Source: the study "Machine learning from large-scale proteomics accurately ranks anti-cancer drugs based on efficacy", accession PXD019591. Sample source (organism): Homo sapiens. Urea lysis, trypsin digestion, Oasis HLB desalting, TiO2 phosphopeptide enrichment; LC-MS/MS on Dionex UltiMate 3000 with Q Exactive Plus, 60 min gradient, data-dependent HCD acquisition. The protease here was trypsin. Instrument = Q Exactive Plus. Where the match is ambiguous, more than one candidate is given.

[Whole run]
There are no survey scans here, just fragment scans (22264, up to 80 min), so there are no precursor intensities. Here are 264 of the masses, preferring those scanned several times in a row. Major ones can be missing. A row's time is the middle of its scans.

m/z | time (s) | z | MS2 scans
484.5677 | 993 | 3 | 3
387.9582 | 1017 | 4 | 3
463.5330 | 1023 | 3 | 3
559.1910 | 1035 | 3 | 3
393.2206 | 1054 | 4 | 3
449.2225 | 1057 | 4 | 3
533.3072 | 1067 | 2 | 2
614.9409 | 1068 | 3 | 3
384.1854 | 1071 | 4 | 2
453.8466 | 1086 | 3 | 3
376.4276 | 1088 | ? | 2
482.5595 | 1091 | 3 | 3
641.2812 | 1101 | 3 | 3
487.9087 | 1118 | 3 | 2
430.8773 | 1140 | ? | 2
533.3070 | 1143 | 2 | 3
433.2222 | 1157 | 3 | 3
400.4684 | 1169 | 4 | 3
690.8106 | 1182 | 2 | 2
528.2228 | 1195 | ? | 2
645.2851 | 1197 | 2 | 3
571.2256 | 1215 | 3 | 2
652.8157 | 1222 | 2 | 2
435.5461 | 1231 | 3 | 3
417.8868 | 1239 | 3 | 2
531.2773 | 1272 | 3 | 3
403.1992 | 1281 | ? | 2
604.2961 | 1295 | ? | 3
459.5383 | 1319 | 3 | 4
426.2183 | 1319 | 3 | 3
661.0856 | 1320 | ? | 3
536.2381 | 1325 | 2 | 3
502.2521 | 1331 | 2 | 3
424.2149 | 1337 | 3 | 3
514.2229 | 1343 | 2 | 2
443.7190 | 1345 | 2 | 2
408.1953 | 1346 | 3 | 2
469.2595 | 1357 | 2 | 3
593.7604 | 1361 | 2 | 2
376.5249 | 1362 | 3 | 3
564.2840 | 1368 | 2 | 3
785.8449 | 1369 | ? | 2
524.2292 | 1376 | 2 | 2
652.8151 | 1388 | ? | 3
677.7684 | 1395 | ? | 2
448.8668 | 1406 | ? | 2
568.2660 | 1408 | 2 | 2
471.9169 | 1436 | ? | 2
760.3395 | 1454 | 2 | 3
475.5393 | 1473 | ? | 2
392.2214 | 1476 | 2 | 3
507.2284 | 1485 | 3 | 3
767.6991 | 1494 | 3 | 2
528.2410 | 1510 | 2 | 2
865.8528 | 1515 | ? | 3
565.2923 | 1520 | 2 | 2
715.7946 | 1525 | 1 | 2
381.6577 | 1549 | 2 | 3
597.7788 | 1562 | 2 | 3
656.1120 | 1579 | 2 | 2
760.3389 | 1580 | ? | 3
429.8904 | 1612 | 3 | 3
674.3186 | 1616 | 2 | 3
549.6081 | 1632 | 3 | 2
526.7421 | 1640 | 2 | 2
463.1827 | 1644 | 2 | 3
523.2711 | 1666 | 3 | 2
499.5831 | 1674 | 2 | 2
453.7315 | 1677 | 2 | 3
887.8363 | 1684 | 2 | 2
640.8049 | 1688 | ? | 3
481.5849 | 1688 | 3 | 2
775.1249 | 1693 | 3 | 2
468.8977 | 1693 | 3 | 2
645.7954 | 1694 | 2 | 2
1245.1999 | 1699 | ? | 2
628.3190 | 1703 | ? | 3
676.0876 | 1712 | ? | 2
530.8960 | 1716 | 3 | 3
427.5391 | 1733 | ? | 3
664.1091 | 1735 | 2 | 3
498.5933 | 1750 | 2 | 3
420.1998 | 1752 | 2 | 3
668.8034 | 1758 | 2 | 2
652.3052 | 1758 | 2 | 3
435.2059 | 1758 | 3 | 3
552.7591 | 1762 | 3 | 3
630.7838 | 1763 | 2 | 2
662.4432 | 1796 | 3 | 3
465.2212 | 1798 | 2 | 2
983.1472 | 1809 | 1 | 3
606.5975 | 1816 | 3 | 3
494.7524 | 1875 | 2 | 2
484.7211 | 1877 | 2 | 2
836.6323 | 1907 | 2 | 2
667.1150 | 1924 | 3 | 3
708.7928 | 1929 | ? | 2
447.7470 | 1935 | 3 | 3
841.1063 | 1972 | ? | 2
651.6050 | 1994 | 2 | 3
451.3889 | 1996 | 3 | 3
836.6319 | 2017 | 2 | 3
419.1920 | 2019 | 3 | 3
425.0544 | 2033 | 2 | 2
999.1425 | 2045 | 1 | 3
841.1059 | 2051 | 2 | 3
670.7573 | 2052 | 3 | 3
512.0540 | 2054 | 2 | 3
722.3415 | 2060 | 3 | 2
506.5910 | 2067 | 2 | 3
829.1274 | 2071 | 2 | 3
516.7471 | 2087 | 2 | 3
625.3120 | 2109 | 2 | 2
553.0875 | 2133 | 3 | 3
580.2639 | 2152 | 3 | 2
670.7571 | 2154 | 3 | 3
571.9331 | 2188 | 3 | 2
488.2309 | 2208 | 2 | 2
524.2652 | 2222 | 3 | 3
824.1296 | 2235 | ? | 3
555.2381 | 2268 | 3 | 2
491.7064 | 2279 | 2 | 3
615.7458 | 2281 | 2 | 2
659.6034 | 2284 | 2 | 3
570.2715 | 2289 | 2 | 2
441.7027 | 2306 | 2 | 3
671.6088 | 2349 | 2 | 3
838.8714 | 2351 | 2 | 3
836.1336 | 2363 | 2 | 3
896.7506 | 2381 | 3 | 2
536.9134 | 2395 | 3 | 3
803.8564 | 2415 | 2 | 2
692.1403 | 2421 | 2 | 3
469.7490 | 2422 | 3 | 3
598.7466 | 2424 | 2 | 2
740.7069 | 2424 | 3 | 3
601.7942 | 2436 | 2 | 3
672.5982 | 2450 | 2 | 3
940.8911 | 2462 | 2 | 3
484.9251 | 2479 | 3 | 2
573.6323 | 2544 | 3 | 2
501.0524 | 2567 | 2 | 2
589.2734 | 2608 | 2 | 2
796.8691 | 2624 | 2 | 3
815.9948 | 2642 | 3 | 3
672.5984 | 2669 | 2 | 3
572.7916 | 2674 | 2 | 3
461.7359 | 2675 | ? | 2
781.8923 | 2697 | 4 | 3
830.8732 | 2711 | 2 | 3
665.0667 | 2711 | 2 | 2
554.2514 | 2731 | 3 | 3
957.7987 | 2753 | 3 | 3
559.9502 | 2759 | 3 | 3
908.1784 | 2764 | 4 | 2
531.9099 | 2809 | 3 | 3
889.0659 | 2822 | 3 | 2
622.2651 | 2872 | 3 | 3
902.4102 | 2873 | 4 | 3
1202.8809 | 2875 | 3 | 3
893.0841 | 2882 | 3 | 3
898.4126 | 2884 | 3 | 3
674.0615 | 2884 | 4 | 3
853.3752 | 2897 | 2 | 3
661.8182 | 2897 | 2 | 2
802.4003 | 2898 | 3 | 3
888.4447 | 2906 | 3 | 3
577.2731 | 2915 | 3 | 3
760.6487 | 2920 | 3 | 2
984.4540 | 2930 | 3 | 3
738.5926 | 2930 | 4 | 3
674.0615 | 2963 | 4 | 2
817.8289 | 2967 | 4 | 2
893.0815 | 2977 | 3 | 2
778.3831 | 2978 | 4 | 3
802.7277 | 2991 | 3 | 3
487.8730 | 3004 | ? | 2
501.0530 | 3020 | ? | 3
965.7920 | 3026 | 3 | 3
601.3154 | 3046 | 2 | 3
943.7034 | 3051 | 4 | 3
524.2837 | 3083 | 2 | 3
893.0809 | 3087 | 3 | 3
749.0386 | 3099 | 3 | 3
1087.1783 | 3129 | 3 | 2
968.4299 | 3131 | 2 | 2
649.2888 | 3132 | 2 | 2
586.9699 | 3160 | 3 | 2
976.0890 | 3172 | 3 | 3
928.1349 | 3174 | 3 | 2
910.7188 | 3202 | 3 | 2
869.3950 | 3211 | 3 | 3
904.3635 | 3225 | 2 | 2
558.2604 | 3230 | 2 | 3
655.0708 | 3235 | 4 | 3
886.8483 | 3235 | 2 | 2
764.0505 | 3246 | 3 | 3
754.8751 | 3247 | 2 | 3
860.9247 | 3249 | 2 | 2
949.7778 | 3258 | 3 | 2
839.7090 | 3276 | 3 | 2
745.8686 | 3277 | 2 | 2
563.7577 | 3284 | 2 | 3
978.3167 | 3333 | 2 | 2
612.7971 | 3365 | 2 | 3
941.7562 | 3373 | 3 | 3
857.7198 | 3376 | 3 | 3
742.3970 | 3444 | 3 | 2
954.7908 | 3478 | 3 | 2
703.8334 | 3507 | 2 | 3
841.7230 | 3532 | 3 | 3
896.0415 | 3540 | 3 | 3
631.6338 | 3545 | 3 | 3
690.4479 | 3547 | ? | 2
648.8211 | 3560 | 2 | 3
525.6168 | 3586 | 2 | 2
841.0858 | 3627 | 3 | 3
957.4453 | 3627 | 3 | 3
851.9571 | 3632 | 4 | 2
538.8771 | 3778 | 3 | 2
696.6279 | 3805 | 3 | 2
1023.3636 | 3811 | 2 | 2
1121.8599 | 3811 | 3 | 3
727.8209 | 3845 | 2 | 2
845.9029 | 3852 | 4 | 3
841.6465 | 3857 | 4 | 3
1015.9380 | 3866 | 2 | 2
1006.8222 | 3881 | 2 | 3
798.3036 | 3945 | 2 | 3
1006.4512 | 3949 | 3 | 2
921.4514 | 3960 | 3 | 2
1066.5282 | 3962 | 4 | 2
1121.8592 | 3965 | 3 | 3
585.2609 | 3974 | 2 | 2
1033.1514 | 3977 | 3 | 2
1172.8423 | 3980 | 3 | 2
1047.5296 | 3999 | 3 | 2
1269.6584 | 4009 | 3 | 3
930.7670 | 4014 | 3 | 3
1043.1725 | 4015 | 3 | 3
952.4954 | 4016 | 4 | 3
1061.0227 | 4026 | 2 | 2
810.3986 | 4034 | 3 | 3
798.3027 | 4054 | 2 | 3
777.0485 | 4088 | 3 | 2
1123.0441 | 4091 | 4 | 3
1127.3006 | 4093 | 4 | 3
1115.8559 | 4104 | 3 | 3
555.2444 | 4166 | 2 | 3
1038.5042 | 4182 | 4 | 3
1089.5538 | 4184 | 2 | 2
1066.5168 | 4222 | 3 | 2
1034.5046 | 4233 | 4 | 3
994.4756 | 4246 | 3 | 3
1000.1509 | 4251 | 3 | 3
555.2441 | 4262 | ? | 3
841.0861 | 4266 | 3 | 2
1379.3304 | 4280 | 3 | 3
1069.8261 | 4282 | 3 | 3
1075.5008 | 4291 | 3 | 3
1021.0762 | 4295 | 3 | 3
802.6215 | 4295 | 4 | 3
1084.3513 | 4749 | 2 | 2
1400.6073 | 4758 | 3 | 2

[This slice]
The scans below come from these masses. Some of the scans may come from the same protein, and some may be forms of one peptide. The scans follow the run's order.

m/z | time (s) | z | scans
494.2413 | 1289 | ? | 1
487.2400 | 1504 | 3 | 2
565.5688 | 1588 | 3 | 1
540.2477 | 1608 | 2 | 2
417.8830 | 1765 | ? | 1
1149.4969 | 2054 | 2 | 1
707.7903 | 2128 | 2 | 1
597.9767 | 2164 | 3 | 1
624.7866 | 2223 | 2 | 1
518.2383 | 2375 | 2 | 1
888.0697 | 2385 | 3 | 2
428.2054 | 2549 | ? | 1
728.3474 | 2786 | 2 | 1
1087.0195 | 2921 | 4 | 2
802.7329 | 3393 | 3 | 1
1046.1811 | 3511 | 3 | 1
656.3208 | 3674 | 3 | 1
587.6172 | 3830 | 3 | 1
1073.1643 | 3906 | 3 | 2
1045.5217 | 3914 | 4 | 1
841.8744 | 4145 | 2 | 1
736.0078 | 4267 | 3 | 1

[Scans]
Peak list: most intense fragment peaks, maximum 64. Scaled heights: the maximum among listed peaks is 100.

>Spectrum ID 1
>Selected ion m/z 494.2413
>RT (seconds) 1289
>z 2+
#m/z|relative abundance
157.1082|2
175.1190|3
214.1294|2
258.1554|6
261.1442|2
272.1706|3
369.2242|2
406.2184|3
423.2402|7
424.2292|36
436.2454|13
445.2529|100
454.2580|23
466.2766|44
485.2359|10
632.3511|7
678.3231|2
Fragment assignments: {"157.1082": "y1-H2O", "175.1190": "y1", "258.1554": "b2", "261.1442": "b5-H3PO4(2+)", "272.1706": "y2", "369.2242": "y3", "424.2292": "b4-H3PO4", "445.2529": "prec-H3PO4(2+)", "466.2766": "y4", "485.2359": "prec-H2O(2+)", "632.3511": "y6-H3PO4"}
Potential peptides:
1. RTPS[+79.9663]PPPR: 99%

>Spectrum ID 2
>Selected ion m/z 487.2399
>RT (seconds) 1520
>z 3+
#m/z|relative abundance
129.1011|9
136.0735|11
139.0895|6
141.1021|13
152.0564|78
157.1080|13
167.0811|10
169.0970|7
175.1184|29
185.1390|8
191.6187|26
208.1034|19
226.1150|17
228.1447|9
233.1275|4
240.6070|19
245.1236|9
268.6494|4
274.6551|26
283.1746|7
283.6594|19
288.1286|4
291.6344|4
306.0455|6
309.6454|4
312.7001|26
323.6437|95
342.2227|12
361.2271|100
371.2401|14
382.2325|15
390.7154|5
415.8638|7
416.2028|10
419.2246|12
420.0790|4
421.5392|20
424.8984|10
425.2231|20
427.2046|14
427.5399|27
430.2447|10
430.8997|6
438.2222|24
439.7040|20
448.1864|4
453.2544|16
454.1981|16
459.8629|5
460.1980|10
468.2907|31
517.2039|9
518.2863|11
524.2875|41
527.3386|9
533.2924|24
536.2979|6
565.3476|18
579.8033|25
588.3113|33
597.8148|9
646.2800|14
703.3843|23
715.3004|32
Fragment assignments: none
Potential peptides: unassigned

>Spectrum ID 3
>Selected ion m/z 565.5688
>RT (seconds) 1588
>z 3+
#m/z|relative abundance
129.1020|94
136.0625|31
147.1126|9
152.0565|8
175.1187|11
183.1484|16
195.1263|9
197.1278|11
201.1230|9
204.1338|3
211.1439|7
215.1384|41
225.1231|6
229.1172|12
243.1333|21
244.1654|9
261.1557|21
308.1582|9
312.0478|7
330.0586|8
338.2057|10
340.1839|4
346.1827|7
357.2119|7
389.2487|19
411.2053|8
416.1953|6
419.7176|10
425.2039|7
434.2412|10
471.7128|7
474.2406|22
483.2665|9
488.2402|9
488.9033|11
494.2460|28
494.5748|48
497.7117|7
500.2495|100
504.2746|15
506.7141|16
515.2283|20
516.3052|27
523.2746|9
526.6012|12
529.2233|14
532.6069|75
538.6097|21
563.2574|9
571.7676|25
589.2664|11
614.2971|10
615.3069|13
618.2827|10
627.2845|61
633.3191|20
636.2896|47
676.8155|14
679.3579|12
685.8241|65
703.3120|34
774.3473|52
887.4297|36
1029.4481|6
Fragment assignments: {"129.1020": "y1-H2O", "147.1126": "y1", "195.1263": "y4(2+)", "204.1338": "y2", "211.1439": "b2-NH3", "261.1557": "y3", "308.1582": "y6-H2O(2+)", "340.1839": "b3-NH3", "357.2119": "b3", "389.2487": "y4", "416.1953": "y8-H3PO4(2+)", "504.2746": "y5", "615.3069": "y6-H2O", "633.3191": "y6"}
Potential peptides:
1. KVELS[+79.9663]ES[+79.9663]EEDKGGK: 90%

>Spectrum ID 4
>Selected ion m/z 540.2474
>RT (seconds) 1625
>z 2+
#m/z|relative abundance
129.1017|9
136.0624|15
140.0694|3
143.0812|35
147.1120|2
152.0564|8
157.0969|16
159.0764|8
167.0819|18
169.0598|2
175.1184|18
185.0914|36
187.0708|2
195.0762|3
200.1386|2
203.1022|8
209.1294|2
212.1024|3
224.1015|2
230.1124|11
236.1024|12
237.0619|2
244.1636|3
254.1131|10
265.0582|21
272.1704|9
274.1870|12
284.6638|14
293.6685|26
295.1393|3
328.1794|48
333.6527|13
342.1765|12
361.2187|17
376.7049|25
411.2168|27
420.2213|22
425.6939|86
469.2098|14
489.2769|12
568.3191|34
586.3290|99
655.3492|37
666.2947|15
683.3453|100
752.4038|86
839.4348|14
Fragment assignments: {"143.0812": "b2", "157.0969": "int(SP-CO)", "159.0764": "int(AS)", "167.0819": "int(SP-H2O)", "175.1184": "y1", "185.0914": "int(SP)", "212.1024": "b3-H2O", "230.1124": "b3", "237.0619": "int(PS[+79.9663]-CO)", "265.0582": "int(PS[+79.9663])", "274.1870": "y2", "284.6638": "y5-H2O(2+)", "293.6685": "y5(2+)", "328.1794": "y6-H3PO4(2+)", "361.2187": "y3", "376.7049": "y7-H3PO4(2+)", "420.2213": "y8-H3PO4(2+)", "425.6939": "y7(2+)", "469.2098": "y8(2+)", "489.2769": "y4", "568.3191": "y5-H2O", "586.3290": "y5", "655.3492": "y6-H3PO4", "752.4038": "y7-H3PO4", "839.4348": "y8-H3PO4"}
Potential peptides:
1. AASPS[+79.9663]PQSVR: 99%

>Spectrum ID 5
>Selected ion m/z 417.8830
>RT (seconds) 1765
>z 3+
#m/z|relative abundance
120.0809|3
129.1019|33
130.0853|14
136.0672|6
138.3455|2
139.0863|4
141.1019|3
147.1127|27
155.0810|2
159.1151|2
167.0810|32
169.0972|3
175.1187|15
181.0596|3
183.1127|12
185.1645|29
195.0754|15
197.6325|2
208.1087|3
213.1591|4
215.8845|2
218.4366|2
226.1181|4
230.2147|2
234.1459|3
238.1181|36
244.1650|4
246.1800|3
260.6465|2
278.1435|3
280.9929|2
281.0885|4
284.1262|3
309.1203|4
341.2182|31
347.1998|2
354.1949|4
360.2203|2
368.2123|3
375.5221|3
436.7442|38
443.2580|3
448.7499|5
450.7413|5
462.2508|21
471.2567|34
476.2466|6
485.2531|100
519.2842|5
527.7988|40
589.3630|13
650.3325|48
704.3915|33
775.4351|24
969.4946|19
Fragment assignments: {"129.1019": "y1-H2O", "130.0853": "y1-NH3", "147.1127": "y1", "185.1645": "a2", "213.1591": "b2", "246.1800": "y2", "347.1998": "b7-H3PO4(2+)", "360.2203": "y3", "436.7442": "y8(2+)", "443.2580": "y4-H2O", "471.2567": "y9-H3PO4(2+)", "527.7988": "y10-H3PO4(2+)", "589.3630": "y5", "704.3915": "y6", "775.4351": "y7"}
Potential peptides:
1. VLS[+79.9663]PADKTNVK: 99%

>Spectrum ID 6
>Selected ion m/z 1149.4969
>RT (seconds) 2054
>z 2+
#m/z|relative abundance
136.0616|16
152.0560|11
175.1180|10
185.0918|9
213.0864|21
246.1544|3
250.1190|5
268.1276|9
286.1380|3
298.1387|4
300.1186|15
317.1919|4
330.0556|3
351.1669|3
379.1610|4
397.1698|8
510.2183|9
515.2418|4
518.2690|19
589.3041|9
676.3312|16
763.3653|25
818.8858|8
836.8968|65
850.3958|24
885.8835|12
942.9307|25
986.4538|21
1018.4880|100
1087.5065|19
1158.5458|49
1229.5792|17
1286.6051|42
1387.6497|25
Fragment assignments: {"175.1180": "y1", "185.0918": "int(SP)", "213.0864": "int(PD)", "246.1544": "y2", "268.1276": "int(PST-H2O)", "286.1380": "int(PST)", "298.1387": "b3-H2O", "300.1186": "int(SPD)", "317.1919": "y3", "397.1698": "int(SPDP)", "510.2183": "b5-H2O", "515.2418": "int(PSTTGA)", "518.2690": "y6", "589.3041": "y7", "676.3312": "y8", "763.3653": "y9", "836.8968": "y20-H3PO4(2+)", "850.3958": "y10", "885.8835": "y20(2+)", "942.9307": "y22-H3PO4(2+)", "986.4538": "y23-H3PO4(2+)", "1018.4880": "y12", "1087.5065": "y13-H3PO4", "1158.5458": "y14-H3PO4", "1229.5792": "y15-H3PO4", "1286.6051": "y16-H3PO4", "1387.6497": "y17-H3PO4"}
Potential peptides:
1. EVSPDPSTTGAAS[+79.9663]PASSSAGGSAAR: 99%

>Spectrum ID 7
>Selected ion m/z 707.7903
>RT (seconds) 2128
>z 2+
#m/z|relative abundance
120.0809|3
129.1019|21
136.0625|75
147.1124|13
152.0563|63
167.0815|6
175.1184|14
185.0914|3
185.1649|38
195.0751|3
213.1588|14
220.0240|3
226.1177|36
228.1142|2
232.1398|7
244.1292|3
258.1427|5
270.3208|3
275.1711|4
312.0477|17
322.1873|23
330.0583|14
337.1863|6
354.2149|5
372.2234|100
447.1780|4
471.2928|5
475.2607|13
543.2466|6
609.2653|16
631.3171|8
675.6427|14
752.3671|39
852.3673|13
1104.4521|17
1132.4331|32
Fragment assignments: {"129.1019": "y1-H2O", "147.1124": "y1", "185.1649": "a2", "213.1588": "b2", "258.1427": "y2-NH3", "275.1711": "y2", "354.2149": "y3-H2O", "372.2234": "y3", "471.2928": "y4", "609.2653": "y10-H3PO4(2+)", "631.3171": "y5", "1104.4521": "y9-H3PO4"}
Potential peptides:
1. VIS[+79.9663]DC[+57.0215]EC[+57.0215]VPQK: 99%

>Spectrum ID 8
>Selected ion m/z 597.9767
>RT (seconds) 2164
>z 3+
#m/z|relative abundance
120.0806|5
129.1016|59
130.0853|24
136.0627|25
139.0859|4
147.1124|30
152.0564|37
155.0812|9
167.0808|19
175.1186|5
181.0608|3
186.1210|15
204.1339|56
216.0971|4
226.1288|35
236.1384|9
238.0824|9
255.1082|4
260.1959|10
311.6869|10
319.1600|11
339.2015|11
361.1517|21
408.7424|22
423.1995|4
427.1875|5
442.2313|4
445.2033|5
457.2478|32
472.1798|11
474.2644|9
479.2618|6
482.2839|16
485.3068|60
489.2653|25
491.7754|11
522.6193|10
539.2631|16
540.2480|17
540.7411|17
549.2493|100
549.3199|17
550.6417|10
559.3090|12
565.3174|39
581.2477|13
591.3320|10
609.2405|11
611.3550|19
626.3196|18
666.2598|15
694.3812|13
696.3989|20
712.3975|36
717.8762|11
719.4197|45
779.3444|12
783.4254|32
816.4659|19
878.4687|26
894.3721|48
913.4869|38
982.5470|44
Fragment assignments: {"129.1016": "y1-H2O", "130.0853": "y1-NH3", "147.1124": "y1", "186.1210": "y3-NH3(2+)", "260.1959": "y2", "311.6869": "y5(2+)", "339.2015": "int(PQL)", "408.7424": "y7(2+)", "485.3068": "y4", "491.7754": "y9-H3PO4(2+)", "565.3174": "prec-H3PO4(3+)", "611.3550": "b6", "694.3812": "b7-H2O", "712.3975": "b7", "717.8762": "b14-H3PO4(2+)", "719.4197": "y6", "783.4254": "y15-H3PO4(2+)", "816.4659": "y7", "878.4687": "b9-H3PO4", "982.5470": "y9-H3PO4"}
Potential peptides:
1. KPGLSQTPS[+79.9663]PPHPQLK: 99%

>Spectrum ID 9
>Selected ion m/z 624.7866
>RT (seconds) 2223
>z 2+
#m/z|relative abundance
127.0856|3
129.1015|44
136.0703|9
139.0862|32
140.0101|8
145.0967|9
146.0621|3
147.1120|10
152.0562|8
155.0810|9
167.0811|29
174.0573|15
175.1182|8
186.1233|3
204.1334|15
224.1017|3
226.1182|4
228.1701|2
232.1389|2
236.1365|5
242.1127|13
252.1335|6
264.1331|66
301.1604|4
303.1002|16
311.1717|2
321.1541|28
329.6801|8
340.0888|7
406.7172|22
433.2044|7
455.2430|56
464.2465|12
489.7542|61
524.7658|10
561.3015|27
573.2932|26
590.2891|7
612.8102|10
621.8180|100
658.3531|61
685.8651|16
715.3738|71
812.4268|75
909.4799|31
Fragment assignments: {"129.1015": "y1-H2O", "145.0967": "a2", "147.1120": "y1", "155.0810": "b2-H2O", "186.1233": "y2-H2O", "204.1334": "y2", "242.1127": "b3-H3PO4", "252.1335": "int(PPG)", "329.6801": "y6(2+)", "340.0888": "b3", "406.7172": "y8(2+)", "455.2430": "y9(2+)", "464.2465": "y4", "489.7542": "y10-H3PO4(2+)", "561.3015": "y5", "590.2891": "b7-H3PO4", "658.3531": "y6", "715.3738": "y7", "812.4268": "y8", "909.4799": "y9"}
Potential peptides:
1. TAS[+79.9663]PPGPPPYGK: 95%
2. T[+79.9663]ASPPGPPPYGK: 5%
Too few site-determining ions to place the modification firmly.

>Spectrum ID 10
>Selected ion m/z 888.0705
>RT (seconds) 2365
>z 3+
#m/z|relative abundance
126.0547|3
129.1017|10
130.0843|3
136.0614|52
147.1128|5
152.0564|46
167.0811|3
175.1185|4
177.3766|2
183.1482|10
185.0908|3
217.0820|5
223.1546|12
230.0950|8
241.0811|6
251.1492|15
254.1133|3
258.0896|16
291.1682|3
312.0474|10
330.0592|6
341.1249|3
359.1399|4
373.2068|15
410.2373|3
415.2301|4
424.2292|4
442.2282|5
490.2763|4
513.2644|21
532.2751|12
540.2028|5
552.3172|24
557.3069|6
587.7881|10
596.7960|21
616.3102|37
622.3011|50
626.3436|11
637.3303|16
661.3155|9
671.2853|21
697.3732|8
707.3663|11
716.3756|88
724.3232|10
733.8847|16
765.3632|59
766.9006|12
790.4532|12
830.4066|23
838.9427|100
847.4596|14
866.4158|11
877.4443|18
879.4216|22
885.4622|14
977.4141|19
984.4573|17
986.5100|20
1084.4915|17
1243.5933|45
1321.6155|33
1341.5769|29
Fragment assignments: {"129.1017": "y1-H2O", "130.0843": "y1-NH3", "147.1128": "y1", "217.0820": "int(SE)", "223.1546": "a2", "230.0950": "int(PC[+57.0215]-CO)", "251.1492": "b2", "258.0896": "int(PC[+57.0215])", "341.1249": "int(PC[+57.0215]T-H2O)", "359.1399": "int(PC[+57.0215]T)", "373.2068": "y3", "415.2301": "b7-H2O(2+)", "424.2292": "b7(2+)", "442.2282": "y4-H3PO4", "490.2763": "b4-H2O", "513.2644": "y5-H3PO4", "532.2751": "b9(2+)", "540.2028": "y4", "587.7881": "b10-H2O(2+)", "596.7960": "b10(2+)", "622.3011": "y12-H3PO4(2+)", "626.3436": "y6-H3PO4", "637.3303": "b5", "661.3155": "b11(2+)", "671.2853": "y12(2+)", "716.3756": "b6-H2O", "724.3232": "y6", "847.4596": "b7", "885.4622": "y9-H3PO4", "986.5100": "y10-H3PO4", "1084.4915": "y10", "1243.5933": "y12-H3PO4", "1321.6155": "b11", "1341.5769": "y12"}
Potential peptides:
1. HIKEEPLSEEEPC[+57.0215]TSTAIAS[+79.9663]PEK: 99%

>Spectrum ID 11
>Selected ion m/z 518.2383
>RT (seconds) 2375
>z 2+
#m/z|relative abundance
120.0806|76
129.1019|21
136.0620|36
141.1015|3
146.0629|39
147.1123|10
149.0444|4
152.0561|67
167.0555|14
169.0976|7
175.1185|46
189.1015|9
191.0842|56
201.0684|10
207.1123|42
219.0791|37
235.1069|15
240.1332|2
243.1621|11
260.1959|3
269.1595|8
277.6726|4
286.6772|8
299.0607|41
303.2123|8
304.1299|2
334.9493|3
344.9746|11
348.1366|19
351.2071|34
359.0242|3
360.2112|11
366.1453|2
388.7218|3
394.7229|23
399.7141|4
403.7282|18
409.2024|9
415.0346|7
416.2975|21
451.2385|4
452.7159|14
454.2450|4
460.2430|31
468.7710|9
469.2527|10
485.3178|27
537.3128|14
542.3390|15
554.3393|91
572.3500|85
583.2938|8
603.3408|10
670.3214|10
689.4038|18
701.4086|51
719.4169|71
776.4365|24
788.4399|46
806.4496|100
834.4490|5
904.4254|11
Fragment assignments: {"120.0806": "F immonium", "175.1185": "y1", "191.0842": "a2", "201.0684": "b2-H2O", "207.1123": "int(SF-CO)", "219.0791": "b2", "235.1069": "int(SF)", "243.1621": "y4-H3PO4(2+)", "286.6772": "y5-H3PO4(2+)", "303.2123": "y2", "348.1366": "b3-H2O", "360.2112": "y6-H3PO4(2+)", "366.1453": "b3", "403.7282": "y7-H3PO4(2+)", "409.2024": "y6(2+)", "416.2975": "y3", "452.7159": "y7(2+)", "469.2527": "prec-H3PO4(2+)", "485.3178": "y4-H3PO4", "572.3500": "y5-H3PO4", "583.2938": "y4", "670.3214": "y5", "719.4169": "y6-H3PO4", "806.4496": "y7-H3PO4", "904.4254": "y7"}
Potential peptides:
1. MSFSS[+79.9663]LKR: 99%

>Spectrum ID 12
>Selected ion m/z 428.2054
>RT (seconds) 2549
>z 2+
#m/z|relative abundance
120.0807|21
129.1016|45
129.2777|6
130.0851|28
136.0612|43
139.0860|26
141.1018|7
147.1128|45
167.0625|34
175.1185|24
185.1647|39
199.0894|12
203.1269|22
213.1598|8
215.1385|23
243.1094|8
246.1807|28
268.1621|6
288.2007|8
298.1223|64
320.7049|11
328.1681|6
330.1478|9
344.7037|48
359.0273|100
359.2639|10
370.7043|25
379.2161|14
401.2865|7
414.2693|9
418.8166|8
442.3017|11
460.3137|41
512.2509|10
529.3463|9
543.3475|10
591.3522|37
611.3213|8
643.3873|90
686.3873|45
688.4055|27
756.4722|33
Fragment assignments: {"129.1016": "y1-H2O", "130.0851": "y1-NH3", "147.1128": "y1", "246.1807": "y2", "298.1223": "b3-H3PO4", "330.1478": "int(PMT)", "344.7037": "y6(2+)", "359.2639": "y3", "379.2161": "prec-H3PO4(2+)", "442.3017": "y4-H2O", "460.3137": "y4", "512.2509": "b5-H3PO4", "591.3522": "y5", "611.3213": "b6-H3PO4", "688.4055": "y6"}
Potential peptides:
1. S[+79.9663]PMTLVK: 99%

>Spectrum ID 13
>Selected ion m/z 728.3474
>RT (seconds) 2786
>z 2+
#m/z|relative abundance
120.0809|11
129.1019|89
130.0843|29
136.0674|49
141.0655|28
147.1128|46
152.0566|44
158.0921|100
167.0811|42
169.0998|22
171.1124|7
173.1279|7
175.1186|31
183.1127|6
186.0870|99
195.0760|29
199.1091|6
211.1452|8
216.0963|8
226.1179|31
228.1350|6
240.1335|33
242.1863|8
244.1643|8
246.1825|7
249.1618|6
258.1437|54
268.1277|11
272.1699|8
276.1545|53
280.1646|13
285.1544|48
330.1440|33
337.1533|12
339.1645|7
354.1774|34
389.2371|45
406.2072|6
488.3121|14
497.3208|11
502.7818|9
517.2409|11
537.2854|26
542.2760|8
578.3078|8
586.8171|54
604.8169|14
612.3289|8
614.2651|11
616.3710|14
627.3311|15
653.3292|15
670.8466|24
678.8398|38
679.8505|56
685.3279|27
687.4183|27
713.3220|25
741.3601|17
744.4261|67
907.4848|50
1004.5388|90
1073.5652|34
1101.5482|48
Fragment assignments: {"129.1019": "y1-H2O", "130.0843": "y1-NH3", "147.1128": "y1", "158.0921": "a2", "171.1124": "int(AV)", "186.0870": "b2", "228.1350": "int(QV)", "258.1437": "y2-H2O", "268.1277": "b3-NH3", "276.1545": "y2", "285.1544": "b3", "354.1774": "b4-H3PO4", "389.2371": "y3", "488.3121": "y4", "502.7818": "y8(2+)", "517.2409": "int(PYQQ)", "537.2854": "y9-H3PO4(2+)", "586.8171": "y10-H3PO4(2+)", "616.3710": "y5", "744.4261": "y6", "907.4848": "y7", "1004.5388": "y8", "1073.5652": "y9-H3PO4"}
Potential peptides:
1. NAVS[+79.9663]PYQQVIEK: 99%

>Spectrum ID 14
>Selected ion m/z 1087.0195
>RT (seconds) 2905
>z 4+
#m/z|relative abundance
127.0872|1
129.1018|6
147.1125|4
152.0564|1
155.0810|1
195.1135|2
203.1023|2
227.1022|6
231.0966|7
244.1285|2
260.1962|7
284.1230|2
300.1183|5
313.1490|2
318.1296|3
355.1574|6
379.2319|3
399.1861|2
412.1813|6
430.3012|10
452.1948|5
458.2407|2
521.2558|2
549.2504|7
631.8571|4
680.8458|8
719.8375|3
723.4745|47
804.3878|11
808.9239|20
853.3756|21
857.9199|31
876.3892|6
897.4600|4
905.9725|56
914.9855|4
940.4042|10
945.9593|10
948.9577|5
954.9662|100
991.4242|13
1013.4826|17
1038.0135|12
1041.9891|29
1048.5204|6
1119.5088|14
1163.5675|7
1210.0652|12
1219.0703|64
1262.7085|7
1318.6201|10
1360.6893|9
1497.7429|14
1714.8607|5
Fragment assignments: none
Potential peptides: unassigned

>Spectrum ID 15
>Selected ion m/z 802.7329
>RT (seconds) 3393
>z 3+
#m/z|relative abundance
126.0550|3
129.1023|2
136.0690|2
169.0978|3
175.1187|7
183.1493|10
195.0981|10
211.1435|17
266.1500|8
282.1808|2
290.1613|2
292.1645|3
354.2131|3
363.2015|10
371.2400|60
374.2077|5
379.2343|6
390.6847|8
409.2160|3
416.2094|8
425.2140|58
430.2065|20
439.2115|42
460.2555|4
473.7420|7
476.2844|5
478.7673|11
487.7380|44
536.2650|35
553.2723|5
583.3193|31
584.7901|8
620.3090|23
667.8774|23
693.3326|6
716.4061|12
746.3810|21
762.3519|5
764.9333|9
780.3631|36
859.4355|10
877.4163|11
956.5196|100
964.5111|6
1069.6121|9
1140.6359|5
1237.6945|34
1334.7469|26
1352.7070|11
Fragment assignments: {"169.0978": "int(PA)", "175.1187": "y1", "183.1493": "int(LP-CO)", "211.1435": "int(LP)", "266.1500": "int(PPA)", "282.1808": "int(PAL)", "290.1613": "b3-H2O", "292.1645": "y5(2+)", "354.2131": "y3-NH3", "363.2015": "int(PPPA)", "371.2400": "y3", "374.2077": "int(PLY)", "379.2343": "int(PPAL)", "390.6847": "b9-H3PO4(2+)", "409.2160": "b4", "439.2115": "b10-H3PO4(2+)", "460.2555": "int(PPPPA)", "476.2844": "int(PPPAL)", "478.7673": "y8(2+)", "487.7380": "b11-H3PO4(2+)", "536.2650": "b12-H3PO4(2+)", "553.2723": "b6", "583.3193": "y5", "584.7901": "b13-H3PO4(2+)", "620.3090": "b14-H3PO4(2+)", "667.8774": "y12(2+)", "693.3326": "b8-H2O", "716.4061": "y13(2+)", "746.3810": "y6", "764.9333": "y14(2+)", "780.3631": "b9-H3PO4", "877.4163": "b10-H3PO4", "956.5196": "y8", "1069.6121": "y9", "1140.6359": "y10", "1237.6945": "y11", "1334.7469": "y12", "1352.7070": "b15-H3PO4"}
Potential peptides:
1. HGLTSGSAS[+79.9663]PPPPALPLYPDPVR: 70%
2. HGLTSGS[+79.9663]ASPPPPALPLYPDPVR: 25%
Too few site-determining ions to place the modification firmly.

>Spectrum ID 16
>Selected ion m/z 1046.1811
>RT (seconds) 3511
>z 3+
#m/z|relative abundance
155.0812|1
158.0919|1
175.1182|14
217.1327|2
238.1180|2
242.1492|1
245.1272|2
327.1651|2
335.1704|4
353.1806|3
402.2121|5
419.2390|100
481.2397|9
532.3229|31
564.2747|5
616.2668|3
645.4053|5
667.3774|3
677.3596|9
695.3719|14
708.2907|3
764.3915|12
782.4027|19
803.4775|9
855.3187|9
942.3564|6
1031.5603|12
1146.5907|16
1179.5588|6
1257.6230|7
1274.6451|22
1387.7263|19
Fragment assignments: {"155.0812": "b2", "158.0919": "y1-NH3", "175.1182": "y1", "217.1327": "int(PF-CO)", "242.1492": "int(IQ)", "245.1272": "int(PF)", "327.1651": "int(PTQ)", "335.1704": "b4-H2O", "353.1806": "b4", "402.2121": "y3-NH3", "419.2390": "y3", "481.2397": "b5", "532.3229": "y4", "564.2747": "b6-H2O", "645.4053": "y5", "667.3774": "a7", "677.3596": "b7-H2O", "695.3719": "b7", "764.3915": "b8-H2O", "782.4027": "b8", "803.4775": "y7", "1031.5603": "y9", "1146.5907": "y10", "1179.5588": "b12", "1257.6230": "y11-NH3", "1274.6451": "y11", "1387.7263": "y12"}
Potential peptides:
1. PGPTQTLSPNGENNNDIIQDNNGTIIPFR: 99%

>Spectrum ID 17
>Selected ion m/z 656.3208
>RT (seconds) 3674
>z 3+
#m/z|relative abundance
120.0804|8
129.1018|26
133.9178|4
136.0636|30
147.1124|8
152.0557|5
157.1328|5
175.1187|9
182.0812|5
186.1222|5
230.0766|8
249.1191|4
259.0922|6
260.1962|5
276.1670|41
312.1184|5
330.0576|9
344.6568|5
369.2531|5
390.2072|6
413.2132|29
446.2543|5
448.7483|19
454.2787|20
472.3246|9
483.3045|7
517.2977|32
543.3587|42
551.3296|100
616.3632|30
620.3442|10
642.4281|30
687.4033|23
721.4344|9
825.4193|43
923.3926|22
Fragment assignments: {"120.0804": "b2-NH3(2+)", "129.1018": "y1-H2O", "147.1124": "y1", "260.1962": "y2", "413.2132": "b8-H3PO4(2+)", "446.2543": "y4", "483.3045": "b4", "517.2977": "y5", "616.3632": "y6", "687.4033": "y7", "825.4193": "b8-H3PO4", "923.3926": "b8"}
Potential peptides:
1. RVLNT[+79.9663]GSDVEEAVADALK: 45%
2. RVLNTGS[+79.9663]DVEEAVADALK: 40%
Too few site-determining ions to place the modification firmly.

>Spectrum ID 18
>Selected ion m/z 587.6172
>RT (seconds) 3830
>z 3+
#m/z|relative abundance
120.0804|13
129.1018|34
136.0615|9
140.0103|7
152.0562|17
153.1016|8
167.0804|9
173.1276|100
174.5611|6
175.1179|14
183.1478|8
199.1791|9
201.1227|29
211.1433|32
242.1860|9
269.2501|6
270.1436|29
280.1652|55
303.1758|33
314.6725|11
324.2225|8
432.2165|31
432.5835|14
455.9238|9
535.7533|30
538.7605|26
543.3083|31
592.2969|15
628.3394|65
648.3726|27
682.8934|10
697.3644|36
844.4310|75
Fragment assignments: {"120.0804": "F immonium", "173.1276": "a2", "175.1179": "y1", "183.1478": "int(PL-CO)", "201.1227": "b2", "211.1433": "int(PL)", "242.1860": "int(IK)", "270.1436": "b3-H3PO4", "303.1758": "y2", "314.6725": "y5(2+)", "432.2165": "y3", "535.7533": "y8(2+)", "543.3083": "y9-H3PO4(2+)", "592.2969": "y9(2+)", "628.3394": "y5", "648.3726": "y11-H3PO4(2+)", "697.3644": "y11(2+)", "844.4310": "y7-H3PO4"}
Potential peptides:
1. SLS[+79.9663]PLIKFS[+79.9663]PVEQR: 95%

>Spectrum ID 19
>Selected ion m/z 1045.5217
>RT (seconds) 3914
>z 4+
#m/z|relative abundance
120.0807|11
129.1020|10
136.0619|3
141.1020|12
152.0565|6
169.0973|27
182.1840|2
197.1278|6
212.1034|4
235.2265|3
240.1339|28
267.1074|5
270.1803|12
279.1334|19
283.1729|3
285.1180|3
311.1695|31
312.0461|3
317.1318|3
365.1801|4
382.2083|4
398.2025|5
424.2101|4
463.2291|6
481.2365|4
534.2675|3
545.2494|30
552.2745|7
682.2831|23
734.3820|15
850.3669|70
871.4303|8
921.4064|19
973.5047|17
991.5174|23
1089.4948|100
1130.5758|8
Fragment assignments: {"120.0807": "F immonium", "129.1020": "y1-H2O", "141.1020": "int(AP-CO)", "169.0973": "int(AP)", "197.1278": "int(PV)", "240.1339": "int(APA)", "270.1803": "b3", "311.1695": "int(PVN)", "382.2083": "int(APVN)", "398.2025": "int(PVNS)", "545.2494": "y11(2+)", "682.2831": "y6", "850.3669": "y8", "921.4064": "y9", "991.5174": "y11-H3PO4", "1089.4948": "y11", "1130.5758": "b10"}
Potential peptides:
1. GLVMQC[+57.0215]SQLLVKPISADQM[+15.9949]FVSAPVNSTAPAAPAPSSS[+79.9663]PK as its M+1 isotope: 40%
2. GLVMQC[+57.0215]SQLLVKPISADQM[+15.9949]FVSAPVNSTAPAAPAPSS[+79.9663]SPK as its M+1 isotope: 10%
3. GLVMQC[+57.0215]SQLLVKPISADQM[+15.9949]FVSAPVNSTAPAAPAPS[+79.9663]SSPK as its M+1 isotope: 5%
Too few site-determining ions to place the modification firmly.

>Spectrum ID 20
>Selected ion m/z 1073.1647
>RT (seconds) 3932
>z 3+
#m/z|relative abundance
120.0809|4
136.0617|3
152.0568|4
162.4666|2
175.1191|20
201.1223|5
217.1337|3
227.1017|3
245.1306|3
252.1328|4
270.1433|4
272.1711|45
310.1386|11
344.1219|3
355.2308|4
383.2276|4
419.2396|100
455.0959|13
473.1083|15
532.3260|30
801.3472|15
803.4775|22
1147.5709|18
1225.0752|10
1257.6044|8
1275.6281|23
Compared with scan 16, the neutral mass is about 80.95 Da heavier. Recurring here: that scan's y1, y3, y4 and y7.
Fragment assignments: {"120.0809": "F immonium", "175.1191": "y1", "201.1223": "int(LS)", "217.1337": "int(PF-CO)", "245.1306": "int(PF)", "252.1328": "b3", "344.1219": "int(NND)", "355.2308": "int(IIQ)", "419.2396": "y3", "532.3260": "y4", "803.4775": "y7", "1147.5709": "y10", "1257.6044": "y11-H2O", "1275.6281": "y11"}
Potential peptides:
1. PGPT[+79.9663]QTLSPNGENNNDIIQDNN[+0.9840]GTIIPFR: 80%
2. PGPT[+79.9663]QTLSPNGENNNDIIQDN[+0.9840]NGTIIPFR: 5%

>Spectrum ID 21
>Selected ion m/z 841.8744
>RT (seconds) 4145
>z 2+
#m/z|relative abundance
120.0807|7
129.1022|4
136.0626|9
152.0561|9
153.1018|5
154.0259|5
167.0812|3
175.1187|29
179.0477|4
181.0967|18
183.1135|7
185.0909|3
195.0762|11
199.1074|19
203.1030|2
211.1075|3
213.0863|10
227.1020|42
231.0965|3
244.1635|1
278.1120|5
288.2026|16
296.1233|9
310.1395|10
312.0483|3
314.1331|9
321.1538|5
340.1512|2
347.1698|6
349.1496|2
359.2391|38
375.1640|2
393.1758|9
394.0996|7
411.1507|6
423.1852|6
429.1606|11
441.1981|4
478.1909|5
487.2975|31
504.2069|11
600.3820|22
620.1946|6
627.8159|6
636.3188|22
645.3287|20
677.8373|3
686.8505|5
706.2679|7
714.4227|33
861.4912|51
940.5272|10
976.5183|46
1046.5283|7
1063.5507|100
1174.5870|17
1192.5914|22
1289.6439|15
Fragment assignments: {"120.0807": "F immonium", "175.1187": "y1", "185.0909": "a2", "195.0762": "b2-H2O", "199.1074": "int(PE-CO)", "213.0863": "b2", "227.1020": "int(PE)", "288.2026": "y2", "296.1233": "b3-H3PO4", "314.1331": "int(PES)", "359.2391": "y3", "393.1758": "b4-H3PO4", "394.0996": "b3", "429.1606": "int(PESD)", "487.2975": "y4", "600.3820": "y5", "620.1946": "b5", "636.3188": "y11-H2O(2+)", "645.3287": "y11(2+)", "686.8505": "y12-H3PO4(2+)", "714.4227": "y6", "861.4912": "y7", "976.5183": "y8", "1046.5283": "y9-NH3", "1063.5507": "y9", "1174.5870": "y10-H2O", "1192.5914": "y10", "1289.6439": "y11"}
Potential peptides:
1. [-17.0265]-QTT[+79.9663]PESDFNLQALR: 98%

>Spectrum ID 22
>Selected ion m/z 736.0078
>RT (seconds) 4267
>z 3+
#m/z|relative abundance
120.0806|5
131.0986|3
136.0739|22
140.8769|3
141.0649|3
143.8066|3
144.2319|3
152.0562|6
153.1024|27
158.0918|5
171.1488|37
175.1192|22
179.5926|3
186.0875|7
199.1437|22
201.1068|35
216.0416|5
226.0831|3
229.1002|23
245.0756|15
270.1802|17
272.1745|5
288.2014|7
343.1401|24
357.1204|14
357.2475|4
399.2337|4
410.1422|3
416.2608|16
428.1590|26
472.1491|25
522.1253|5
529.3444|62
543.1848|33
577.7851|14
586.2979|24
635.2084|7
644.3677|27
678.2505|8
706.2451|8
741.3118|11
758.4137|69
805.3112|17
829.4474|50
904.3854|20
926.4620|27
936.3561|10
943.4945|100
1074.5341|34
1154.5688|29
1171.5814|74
Fragment assignments: {"136.0739": "Y immonium", "158.0918": "y1-NH3", "171.1488": "a2", "175.1192": "y1", "186.0875": "int(NA)", "199.1437": "b2", "201.1068": "int(MP-CO)", "216.0416": "Y(ph) immonium", "229.1002": "int(MP)", "270.1802": "b3", "288.2014": "y2", "343.1401": "int(PMN)", "357.1204": "int(LY[+79.9663])", "399.2337": "y3-NH3", "416.2608": "y3", "428.1590": "int(ALY[+79.9663])", "472.1491": "int(LY[+79.9663]D)", "522.1253": "int(Y[+79.9663]DY)", "529.3444": "y4", "543.1848": "int(ALY[+79.9663]D)", "577.7851": "y10-NH3(2+)", "586.2979": "y10(2+)", "635.2084": "int(LY[+79.9663]DY)", "644.3677": "y5", "741.3118": "b6", "758.4137": "y6", "829.4474": "y7", "904.3854": "b7", "926.4620": "y8-NH3", "943.4945": "y8", "1074.5341": "y9", "1154.5688": "y10-NH3", "1171.5814": "y10"}
Potential peptides:
1. VVALY[+79.9663]DYMPMNANDLQLR: 80%
2. VVALYDY[+79.9663]MPMNANDLQLR: 20%
Too few site-determining ions to place the modification firmly.

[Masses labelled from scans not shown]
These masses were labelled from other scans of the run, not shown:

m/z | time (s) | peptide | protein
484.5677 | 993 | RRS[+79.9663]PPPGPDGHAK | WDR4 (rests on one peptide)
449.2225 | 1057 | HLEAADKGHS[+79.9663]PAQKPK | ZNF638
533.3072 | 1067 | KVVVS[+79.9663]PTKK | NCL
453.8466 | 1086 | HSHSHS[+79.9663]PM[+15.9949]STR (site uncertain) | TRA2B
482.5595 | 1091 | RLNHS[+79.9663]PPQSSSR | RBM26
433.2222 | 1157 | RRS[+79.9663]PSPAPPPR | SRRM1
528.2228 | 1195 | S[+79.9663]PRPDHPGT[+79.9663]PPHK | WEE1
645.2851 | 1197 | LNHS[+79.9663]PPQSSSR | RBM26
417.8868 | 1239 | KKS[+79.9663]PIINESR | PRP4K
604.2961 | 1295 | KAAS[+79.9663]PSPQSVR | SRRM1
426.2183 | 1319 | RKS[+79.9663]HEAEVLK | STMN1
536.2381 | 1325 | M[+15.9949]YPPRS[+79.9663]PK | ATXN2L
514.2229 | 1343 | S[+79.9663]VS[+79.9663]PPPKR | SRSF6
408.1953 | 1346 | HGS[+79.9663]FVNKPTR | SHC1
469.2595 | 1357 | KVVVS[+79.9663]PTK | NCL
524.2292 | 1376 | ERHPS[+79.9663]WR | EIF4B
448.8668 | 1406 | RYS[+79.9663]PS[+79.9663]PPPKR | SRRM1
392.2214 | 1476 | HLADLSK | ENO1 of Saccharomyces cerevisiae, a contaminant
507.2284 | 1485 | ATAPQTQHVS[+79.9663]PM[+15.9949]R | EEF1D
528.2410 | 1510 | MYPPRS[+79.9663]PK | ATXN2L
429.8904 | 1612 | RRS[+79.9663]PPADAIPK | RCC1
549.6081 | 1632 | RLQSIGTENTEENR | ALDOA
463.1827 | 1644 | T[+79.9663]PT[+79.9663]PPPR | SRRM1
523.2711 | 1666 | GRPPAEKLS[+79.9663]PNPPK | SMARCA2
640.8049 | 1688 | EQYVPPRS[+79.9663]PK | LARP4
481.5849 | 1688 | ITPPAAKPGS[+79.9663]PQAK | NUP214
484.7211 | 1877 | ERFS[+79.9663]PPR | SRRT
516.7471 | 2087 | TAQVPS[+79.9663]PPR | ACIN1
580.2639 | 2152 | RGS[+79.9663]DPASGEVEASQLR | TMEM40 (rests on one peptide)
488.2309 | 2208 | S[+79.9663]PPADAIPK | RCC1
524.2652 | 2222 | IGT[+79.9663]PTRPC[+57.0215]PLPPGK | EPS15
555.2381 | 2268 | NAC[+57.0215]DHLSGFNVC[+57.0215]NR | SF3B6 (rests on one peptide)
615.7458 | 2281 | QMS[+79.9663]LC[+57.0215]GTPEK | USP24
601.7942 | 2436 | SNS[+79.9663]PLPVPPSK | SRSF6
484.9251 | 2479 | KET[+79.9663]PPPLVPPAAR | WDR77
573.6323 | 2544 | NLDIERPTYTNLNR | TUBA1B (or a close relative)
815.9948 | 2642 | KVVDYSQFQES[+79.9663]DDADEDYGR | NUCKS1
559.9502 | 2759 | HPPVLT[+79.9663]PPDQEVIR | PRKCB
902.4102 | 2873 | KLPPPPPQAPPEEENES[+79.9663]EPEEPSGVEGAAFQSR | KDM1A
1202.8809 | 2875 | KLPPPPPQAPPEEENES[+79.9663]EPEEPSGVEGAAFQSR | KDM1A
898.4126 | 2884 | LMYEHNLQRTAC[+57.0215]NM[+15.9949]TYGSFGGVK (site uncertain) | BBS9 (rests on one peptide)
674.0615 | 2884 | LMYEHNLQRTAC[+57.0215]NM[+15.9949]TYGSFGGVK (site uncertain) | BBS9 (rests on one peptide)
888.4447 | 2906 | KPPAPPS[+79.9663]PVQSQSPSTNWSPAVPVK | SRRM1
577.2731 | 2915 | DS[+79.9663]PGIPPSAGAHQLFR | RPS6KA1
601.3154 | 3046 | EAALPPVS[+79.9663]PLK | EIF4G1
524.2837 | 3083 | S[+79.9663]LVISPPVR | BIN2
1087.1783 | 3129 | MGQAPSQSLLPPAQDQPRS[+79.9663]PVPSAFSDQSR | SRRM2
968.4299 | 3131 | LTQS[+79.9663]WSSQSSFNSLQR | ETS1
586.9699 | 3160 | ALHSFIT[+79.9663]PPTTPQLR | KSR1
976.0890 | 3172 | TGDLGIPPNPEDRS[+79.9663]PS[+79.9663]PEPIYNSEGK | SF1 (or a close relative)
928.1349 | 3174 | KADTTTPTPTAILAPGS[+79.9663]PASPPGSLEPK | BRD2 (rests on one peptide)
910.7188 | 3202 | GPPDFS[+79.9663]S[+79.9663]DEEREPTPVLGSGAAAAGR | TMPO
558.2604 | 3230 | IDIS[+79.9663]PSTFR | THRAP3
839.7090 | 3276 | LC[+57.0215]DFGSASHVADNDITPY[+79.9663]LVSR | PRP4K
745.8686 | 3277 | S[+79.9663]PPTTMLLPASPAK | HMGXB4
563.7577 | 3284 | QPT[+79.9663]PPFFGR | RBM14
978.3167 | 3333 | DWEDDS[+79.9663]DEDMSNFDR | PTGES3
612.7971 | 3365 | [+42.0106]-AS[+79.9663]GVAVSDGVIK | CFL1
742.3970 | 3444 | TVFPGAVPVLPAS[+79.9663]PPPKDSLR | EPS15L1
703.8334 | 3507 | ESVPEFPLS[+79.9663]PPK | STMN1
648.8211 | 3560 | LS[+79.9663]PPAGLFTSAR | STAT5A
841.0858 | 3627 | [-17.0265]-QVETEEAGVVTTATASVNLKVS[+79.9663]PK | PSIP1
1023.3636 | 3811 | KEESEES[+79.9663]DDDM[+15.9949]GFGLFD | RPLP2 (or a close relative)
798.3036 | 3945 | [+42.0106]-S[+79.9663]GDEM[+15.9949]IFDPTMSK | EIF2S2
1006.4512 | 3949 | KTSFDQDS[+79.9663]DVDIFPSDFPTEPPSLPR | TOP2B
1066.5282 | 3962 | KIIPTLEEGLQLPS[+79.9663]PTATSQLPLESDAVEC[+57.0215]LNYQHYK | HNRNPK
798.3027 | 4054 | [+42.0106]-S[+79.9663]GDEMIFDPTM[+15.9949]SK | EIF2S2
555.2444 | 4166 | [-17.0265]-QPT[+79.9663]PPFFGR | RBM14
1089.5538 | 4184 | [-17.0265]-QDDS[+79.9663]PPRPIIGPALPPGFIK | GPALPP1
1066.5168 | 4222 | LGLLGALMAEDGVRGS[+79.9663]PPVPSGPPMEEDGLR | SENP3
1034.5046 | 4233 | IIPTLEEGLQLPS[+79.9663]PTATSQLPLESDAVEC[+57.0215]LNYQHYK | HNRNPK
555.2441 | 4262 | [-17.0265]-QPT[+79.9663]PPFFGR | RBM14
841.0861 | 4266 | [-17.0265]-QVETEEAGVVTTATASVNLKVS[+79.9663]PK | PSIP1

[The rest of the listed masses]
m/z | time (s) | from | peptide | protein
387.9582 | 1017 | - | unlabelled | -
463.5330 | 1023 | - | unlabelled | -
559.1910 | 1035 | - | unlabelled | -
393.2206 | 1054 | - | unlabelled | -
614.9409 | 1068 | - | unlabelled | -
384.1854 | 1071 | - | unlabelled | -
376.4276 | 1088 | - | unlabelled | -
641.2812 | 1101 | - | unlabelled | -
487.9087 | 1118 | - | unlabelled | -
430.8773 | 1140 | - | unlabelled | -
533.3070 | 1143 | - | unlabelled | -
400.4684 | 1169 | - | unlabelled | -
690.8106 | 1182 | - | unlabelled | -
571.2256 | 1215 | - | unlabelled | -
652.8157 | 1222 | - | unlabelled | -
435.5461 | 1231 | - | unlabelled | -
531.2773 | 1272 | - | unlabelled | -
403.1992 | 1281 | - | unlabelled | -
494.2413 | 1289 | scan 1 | RTPS[+79.9663]PPPR | SRRM1
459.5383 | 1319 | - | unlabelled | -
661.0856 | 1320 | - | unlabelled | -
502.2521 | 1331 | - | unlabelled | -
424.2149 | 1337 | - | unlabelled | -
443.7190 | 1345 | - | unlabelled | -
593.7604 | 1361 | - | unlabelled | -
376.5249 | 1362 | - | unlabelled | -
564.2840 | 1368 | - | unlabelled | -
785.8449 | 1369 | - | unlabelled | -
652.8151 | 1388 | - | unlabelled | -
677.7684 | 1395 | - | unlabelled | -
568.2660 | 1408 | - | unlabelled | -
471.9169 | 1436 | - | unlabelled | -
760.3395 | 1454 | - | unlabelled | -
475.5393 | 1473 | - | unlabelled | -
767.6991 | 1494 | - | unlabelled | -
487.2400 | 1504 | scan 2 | unlabelled | -
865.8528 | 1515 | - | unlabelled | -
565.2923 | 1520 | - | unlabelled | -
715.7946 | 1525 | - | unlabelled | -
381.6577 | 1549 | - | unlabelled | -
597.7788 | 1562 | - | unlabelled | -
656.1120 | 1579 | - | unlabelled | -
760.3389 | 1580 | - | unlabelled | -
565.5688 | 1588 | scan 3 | KVELS[+79.9663]ES[+79.9663]EEDKGGK | SRRM1
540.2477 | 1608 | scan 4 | AASPS[+79.9663]PQSVR | SRRM1
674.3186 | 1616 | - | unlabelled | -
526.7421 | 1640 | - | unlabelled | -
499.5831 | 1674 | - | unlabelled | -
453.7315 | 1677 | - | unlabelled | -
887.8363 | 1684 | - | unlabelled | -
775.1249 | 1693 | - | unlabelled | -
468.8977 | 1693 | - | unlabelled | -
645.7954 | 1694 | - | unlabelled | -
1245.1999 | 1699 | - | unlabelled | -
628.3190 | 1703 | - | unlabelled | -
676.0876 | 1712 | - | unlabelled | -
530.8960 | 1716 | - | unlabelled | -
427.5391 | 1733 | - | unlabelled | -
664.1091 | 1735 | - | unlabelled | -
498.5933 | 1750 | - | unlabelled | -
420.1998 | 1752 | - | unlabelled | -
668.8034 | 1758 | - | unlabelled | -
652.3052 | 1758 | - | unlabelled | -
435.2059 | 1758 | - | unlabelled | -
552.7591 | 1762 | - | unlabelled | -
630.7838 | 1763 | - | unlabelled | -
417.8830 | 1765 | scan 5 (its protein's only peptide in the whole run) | VLS[+79.9663]PADKTNVK | HBA1 (or a close relative) (rests on one peptide)
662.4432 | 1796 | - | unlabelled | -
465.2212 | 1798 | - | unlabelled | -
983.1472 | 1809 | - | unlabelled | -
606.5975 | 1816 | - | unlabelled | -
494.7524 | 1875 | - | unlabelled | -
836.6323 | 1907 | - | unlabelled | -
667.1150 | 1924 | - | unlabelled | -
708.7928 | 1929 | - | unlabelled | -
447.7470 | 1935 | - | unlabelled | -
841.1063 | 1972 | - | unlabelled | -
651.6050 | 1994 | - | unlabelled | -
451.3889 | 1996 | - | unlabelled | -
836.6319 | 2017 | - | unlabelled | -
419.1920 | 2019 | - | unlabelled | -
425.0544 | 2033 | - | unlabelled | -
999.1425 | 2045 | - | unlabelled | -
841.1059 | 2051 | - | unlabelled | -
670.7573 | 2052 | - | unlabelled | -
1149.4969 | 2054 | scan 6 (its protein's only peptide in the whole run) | EVSPDPSTTGAAS[+79.9663]PASSSAGGSAAR | GATA2 (rests on one peptide)
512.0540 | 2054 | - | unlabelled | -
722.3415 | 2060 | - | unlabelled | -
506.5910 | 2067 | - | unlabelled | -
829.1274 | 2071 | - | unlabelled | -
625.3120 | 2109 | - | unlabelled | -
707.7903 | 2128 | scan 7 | VIS[+79.9663]DC[+57.0215]EC[+57.0215]VPQK | HAUS6
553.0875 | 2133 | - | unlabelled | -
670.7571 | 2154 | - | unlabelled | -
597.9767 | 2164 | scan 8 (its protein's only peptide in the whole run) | KPGLSQTPS[+79.9663]PPHPQLK | CTTNBP2 (rests on one peptide)
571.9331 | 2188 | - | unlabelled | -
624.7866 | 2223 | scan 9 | TAS[+79.9663]PPGPPPYGK (site uncertain) | ATN1
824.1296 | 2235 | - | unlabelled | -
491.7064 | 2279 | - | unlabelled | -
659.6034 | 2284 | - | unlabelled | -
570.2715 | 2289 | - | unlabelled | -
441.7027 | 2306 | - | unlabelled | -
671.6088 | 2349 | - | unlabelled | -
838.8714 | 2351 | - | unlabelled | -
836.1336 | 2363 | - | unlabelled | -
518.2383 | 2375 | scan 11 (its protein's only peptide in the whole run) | MSFSS[+79.9663]LKR | NF2 (rests on one peptide)
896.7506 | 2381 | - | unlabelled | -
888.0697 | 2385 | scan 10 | HIKEEPLSEEEPC[+57.0215]TSTAIAS[+79.9663]PEK | NOP58
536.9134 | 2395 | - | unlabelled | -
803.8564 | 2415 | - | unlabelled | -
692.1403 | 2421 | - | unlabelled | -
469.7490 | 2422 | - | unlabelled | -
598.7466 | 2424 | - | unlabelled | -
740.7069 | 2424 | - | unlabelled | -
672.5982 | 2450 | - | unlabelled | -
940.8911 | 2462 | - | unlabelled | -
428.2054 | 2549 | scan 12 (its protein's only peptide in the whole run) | S[+79.9663]PMTLVK | KDM4C (rests on one peptide)
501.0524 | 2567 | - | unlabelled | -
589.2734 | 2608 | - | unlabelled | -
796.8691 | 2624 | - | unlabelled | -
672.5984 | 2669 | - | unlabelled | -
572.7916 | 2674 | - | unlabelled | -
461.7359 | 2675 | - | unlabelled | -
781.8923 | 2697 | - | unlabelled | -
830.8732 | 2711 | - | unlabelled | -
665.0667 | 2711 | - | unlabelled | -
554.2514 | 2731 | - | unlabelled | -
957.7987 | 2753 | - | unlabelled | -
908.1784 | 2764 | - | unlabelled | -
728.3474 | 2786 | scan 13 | NAVS[+79.9663]PYQQVIEK | EIF3E
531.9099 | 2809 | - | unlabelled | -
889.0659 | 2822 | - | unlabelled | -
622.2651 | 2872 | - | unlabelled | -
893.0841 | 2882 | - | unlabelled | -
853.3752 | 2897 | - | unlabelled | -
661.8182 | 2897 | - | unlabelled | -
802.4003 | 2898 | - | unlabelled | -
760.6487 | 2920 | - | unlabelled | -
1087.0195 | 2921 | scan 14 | unlabelled | -
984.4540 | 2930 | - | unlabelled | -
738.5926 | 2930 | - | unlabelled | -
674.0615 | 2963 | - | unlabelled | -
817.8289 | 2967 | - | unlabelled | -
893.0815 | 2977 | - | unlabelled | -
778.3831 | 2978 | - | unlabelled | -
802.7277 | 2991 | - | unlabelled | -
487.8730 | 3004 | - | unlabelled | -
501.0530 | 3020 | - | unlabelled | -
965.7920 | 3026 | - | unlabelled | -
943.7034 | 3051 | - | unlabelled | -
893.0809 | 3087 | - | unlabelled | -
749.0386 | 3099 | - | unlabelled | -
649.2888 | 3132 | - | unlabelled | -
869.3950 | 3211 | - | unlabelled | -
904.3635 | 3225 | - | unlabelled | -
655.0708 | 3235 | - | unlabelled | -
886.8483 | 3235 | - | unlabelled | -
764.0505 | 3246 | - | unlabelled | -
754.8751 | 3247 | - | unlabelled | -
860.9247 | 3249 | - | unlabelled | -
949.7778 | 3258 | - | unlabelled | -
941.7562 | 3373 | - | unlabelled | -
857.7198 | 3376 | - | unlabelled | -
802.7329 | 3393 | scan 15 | HGLTSGSAS[+79.9663]PPPPALPLYPDPVR (site uncertain) | ZNF592
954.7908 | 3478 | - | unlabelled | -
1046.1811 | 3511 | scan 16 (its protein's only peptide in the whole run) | PGPTQTLSPNGENNNDIIQDNNGTIIPFR | MAPRE2 (rests on one peptide)
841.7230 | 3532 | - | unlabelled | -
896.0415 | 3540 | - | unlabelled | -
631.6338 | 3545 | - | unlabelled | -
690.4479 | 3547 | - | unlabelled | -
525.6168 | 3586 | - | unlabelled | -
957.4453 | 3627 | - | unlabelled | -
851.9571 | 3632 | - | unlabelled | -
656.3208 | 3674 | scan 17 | RVLNT[+79.9663]GSDVEEAVADALK (site uncertain) | CLASP2
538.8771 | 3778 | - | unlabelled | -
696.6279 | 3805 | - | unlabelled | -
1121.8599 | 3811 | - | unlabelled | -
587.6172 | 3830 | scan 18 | SLS[+79.9663]PLIKFS[+79.9663]PVEQR | HAUS6
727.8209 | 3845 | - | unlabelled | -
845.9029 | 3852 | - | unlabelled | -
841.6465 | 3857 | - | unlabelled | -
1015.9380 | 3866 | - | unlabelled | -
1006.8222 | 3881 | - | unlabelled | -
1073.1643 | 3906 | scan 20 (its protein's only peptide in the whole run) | PGPT[+79.9663]QTLSPNGENNNDIIQDNN[+0.9840]GTIIPFR (uncertain) | MAPRE2 (rests on one peptide)
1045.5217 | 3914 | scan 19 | GLVMQC[+57.0215]SQLLVKPISADQM[+15.9949]FVSAPVNSTAPAAPAPSSS[+79.9663]PK as its M+1 isotope (only a guess) | ZNF592, if the peptide is right
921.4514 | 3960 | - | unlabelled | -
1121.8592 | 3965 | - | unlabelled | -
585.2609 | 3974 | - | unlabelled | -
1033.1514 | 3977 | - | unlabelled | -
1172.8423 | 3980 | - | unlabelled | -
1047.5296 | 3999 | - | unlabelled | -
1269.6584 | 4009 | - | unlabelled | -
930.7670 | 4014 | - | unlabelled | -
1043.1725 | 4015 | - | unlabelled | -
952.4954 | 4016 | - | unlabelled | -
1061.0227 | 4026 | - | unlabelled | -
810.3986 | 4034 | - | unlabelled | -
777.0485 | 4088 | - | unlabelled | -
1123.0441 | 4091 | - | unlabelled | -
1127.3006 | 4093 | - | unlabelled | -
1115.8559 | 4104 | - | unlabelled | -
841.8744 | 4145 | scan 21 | [-17.0265]-QTT[+79.9663]PESDFNLQALR | HAUS6
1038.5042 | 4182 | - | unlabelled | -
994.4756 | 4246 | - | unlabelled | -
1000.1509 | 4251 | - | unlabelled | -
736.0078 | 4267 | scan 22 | VVALY[+79.9663]DYMPMNANDLQLR (site uncertain) | BTK
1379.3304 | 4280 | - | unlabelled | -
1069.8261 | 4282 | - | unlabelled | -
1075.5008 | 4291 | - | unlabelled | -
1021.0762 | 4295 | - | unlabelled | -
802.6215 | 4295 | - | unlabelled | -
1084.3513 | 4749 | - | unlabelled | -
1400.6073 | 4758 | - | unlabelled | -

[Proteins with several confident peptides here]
- Scans 1, 3 and 4: 3 peptides of Serine/arginine repetitive matrix protein 1 (SRRM1, Q8IYB3). These scans cover residues 459-472, 580-587 and 736-745 of its 904 residues.
- Scans 7, 18 and 21: 3 peptides of HAUS augmin-like complex subunit 6 (HAUS6, Q7Z4H7). These scans cover residues 658-668, 821-834 and 906-919 of its 955 residues.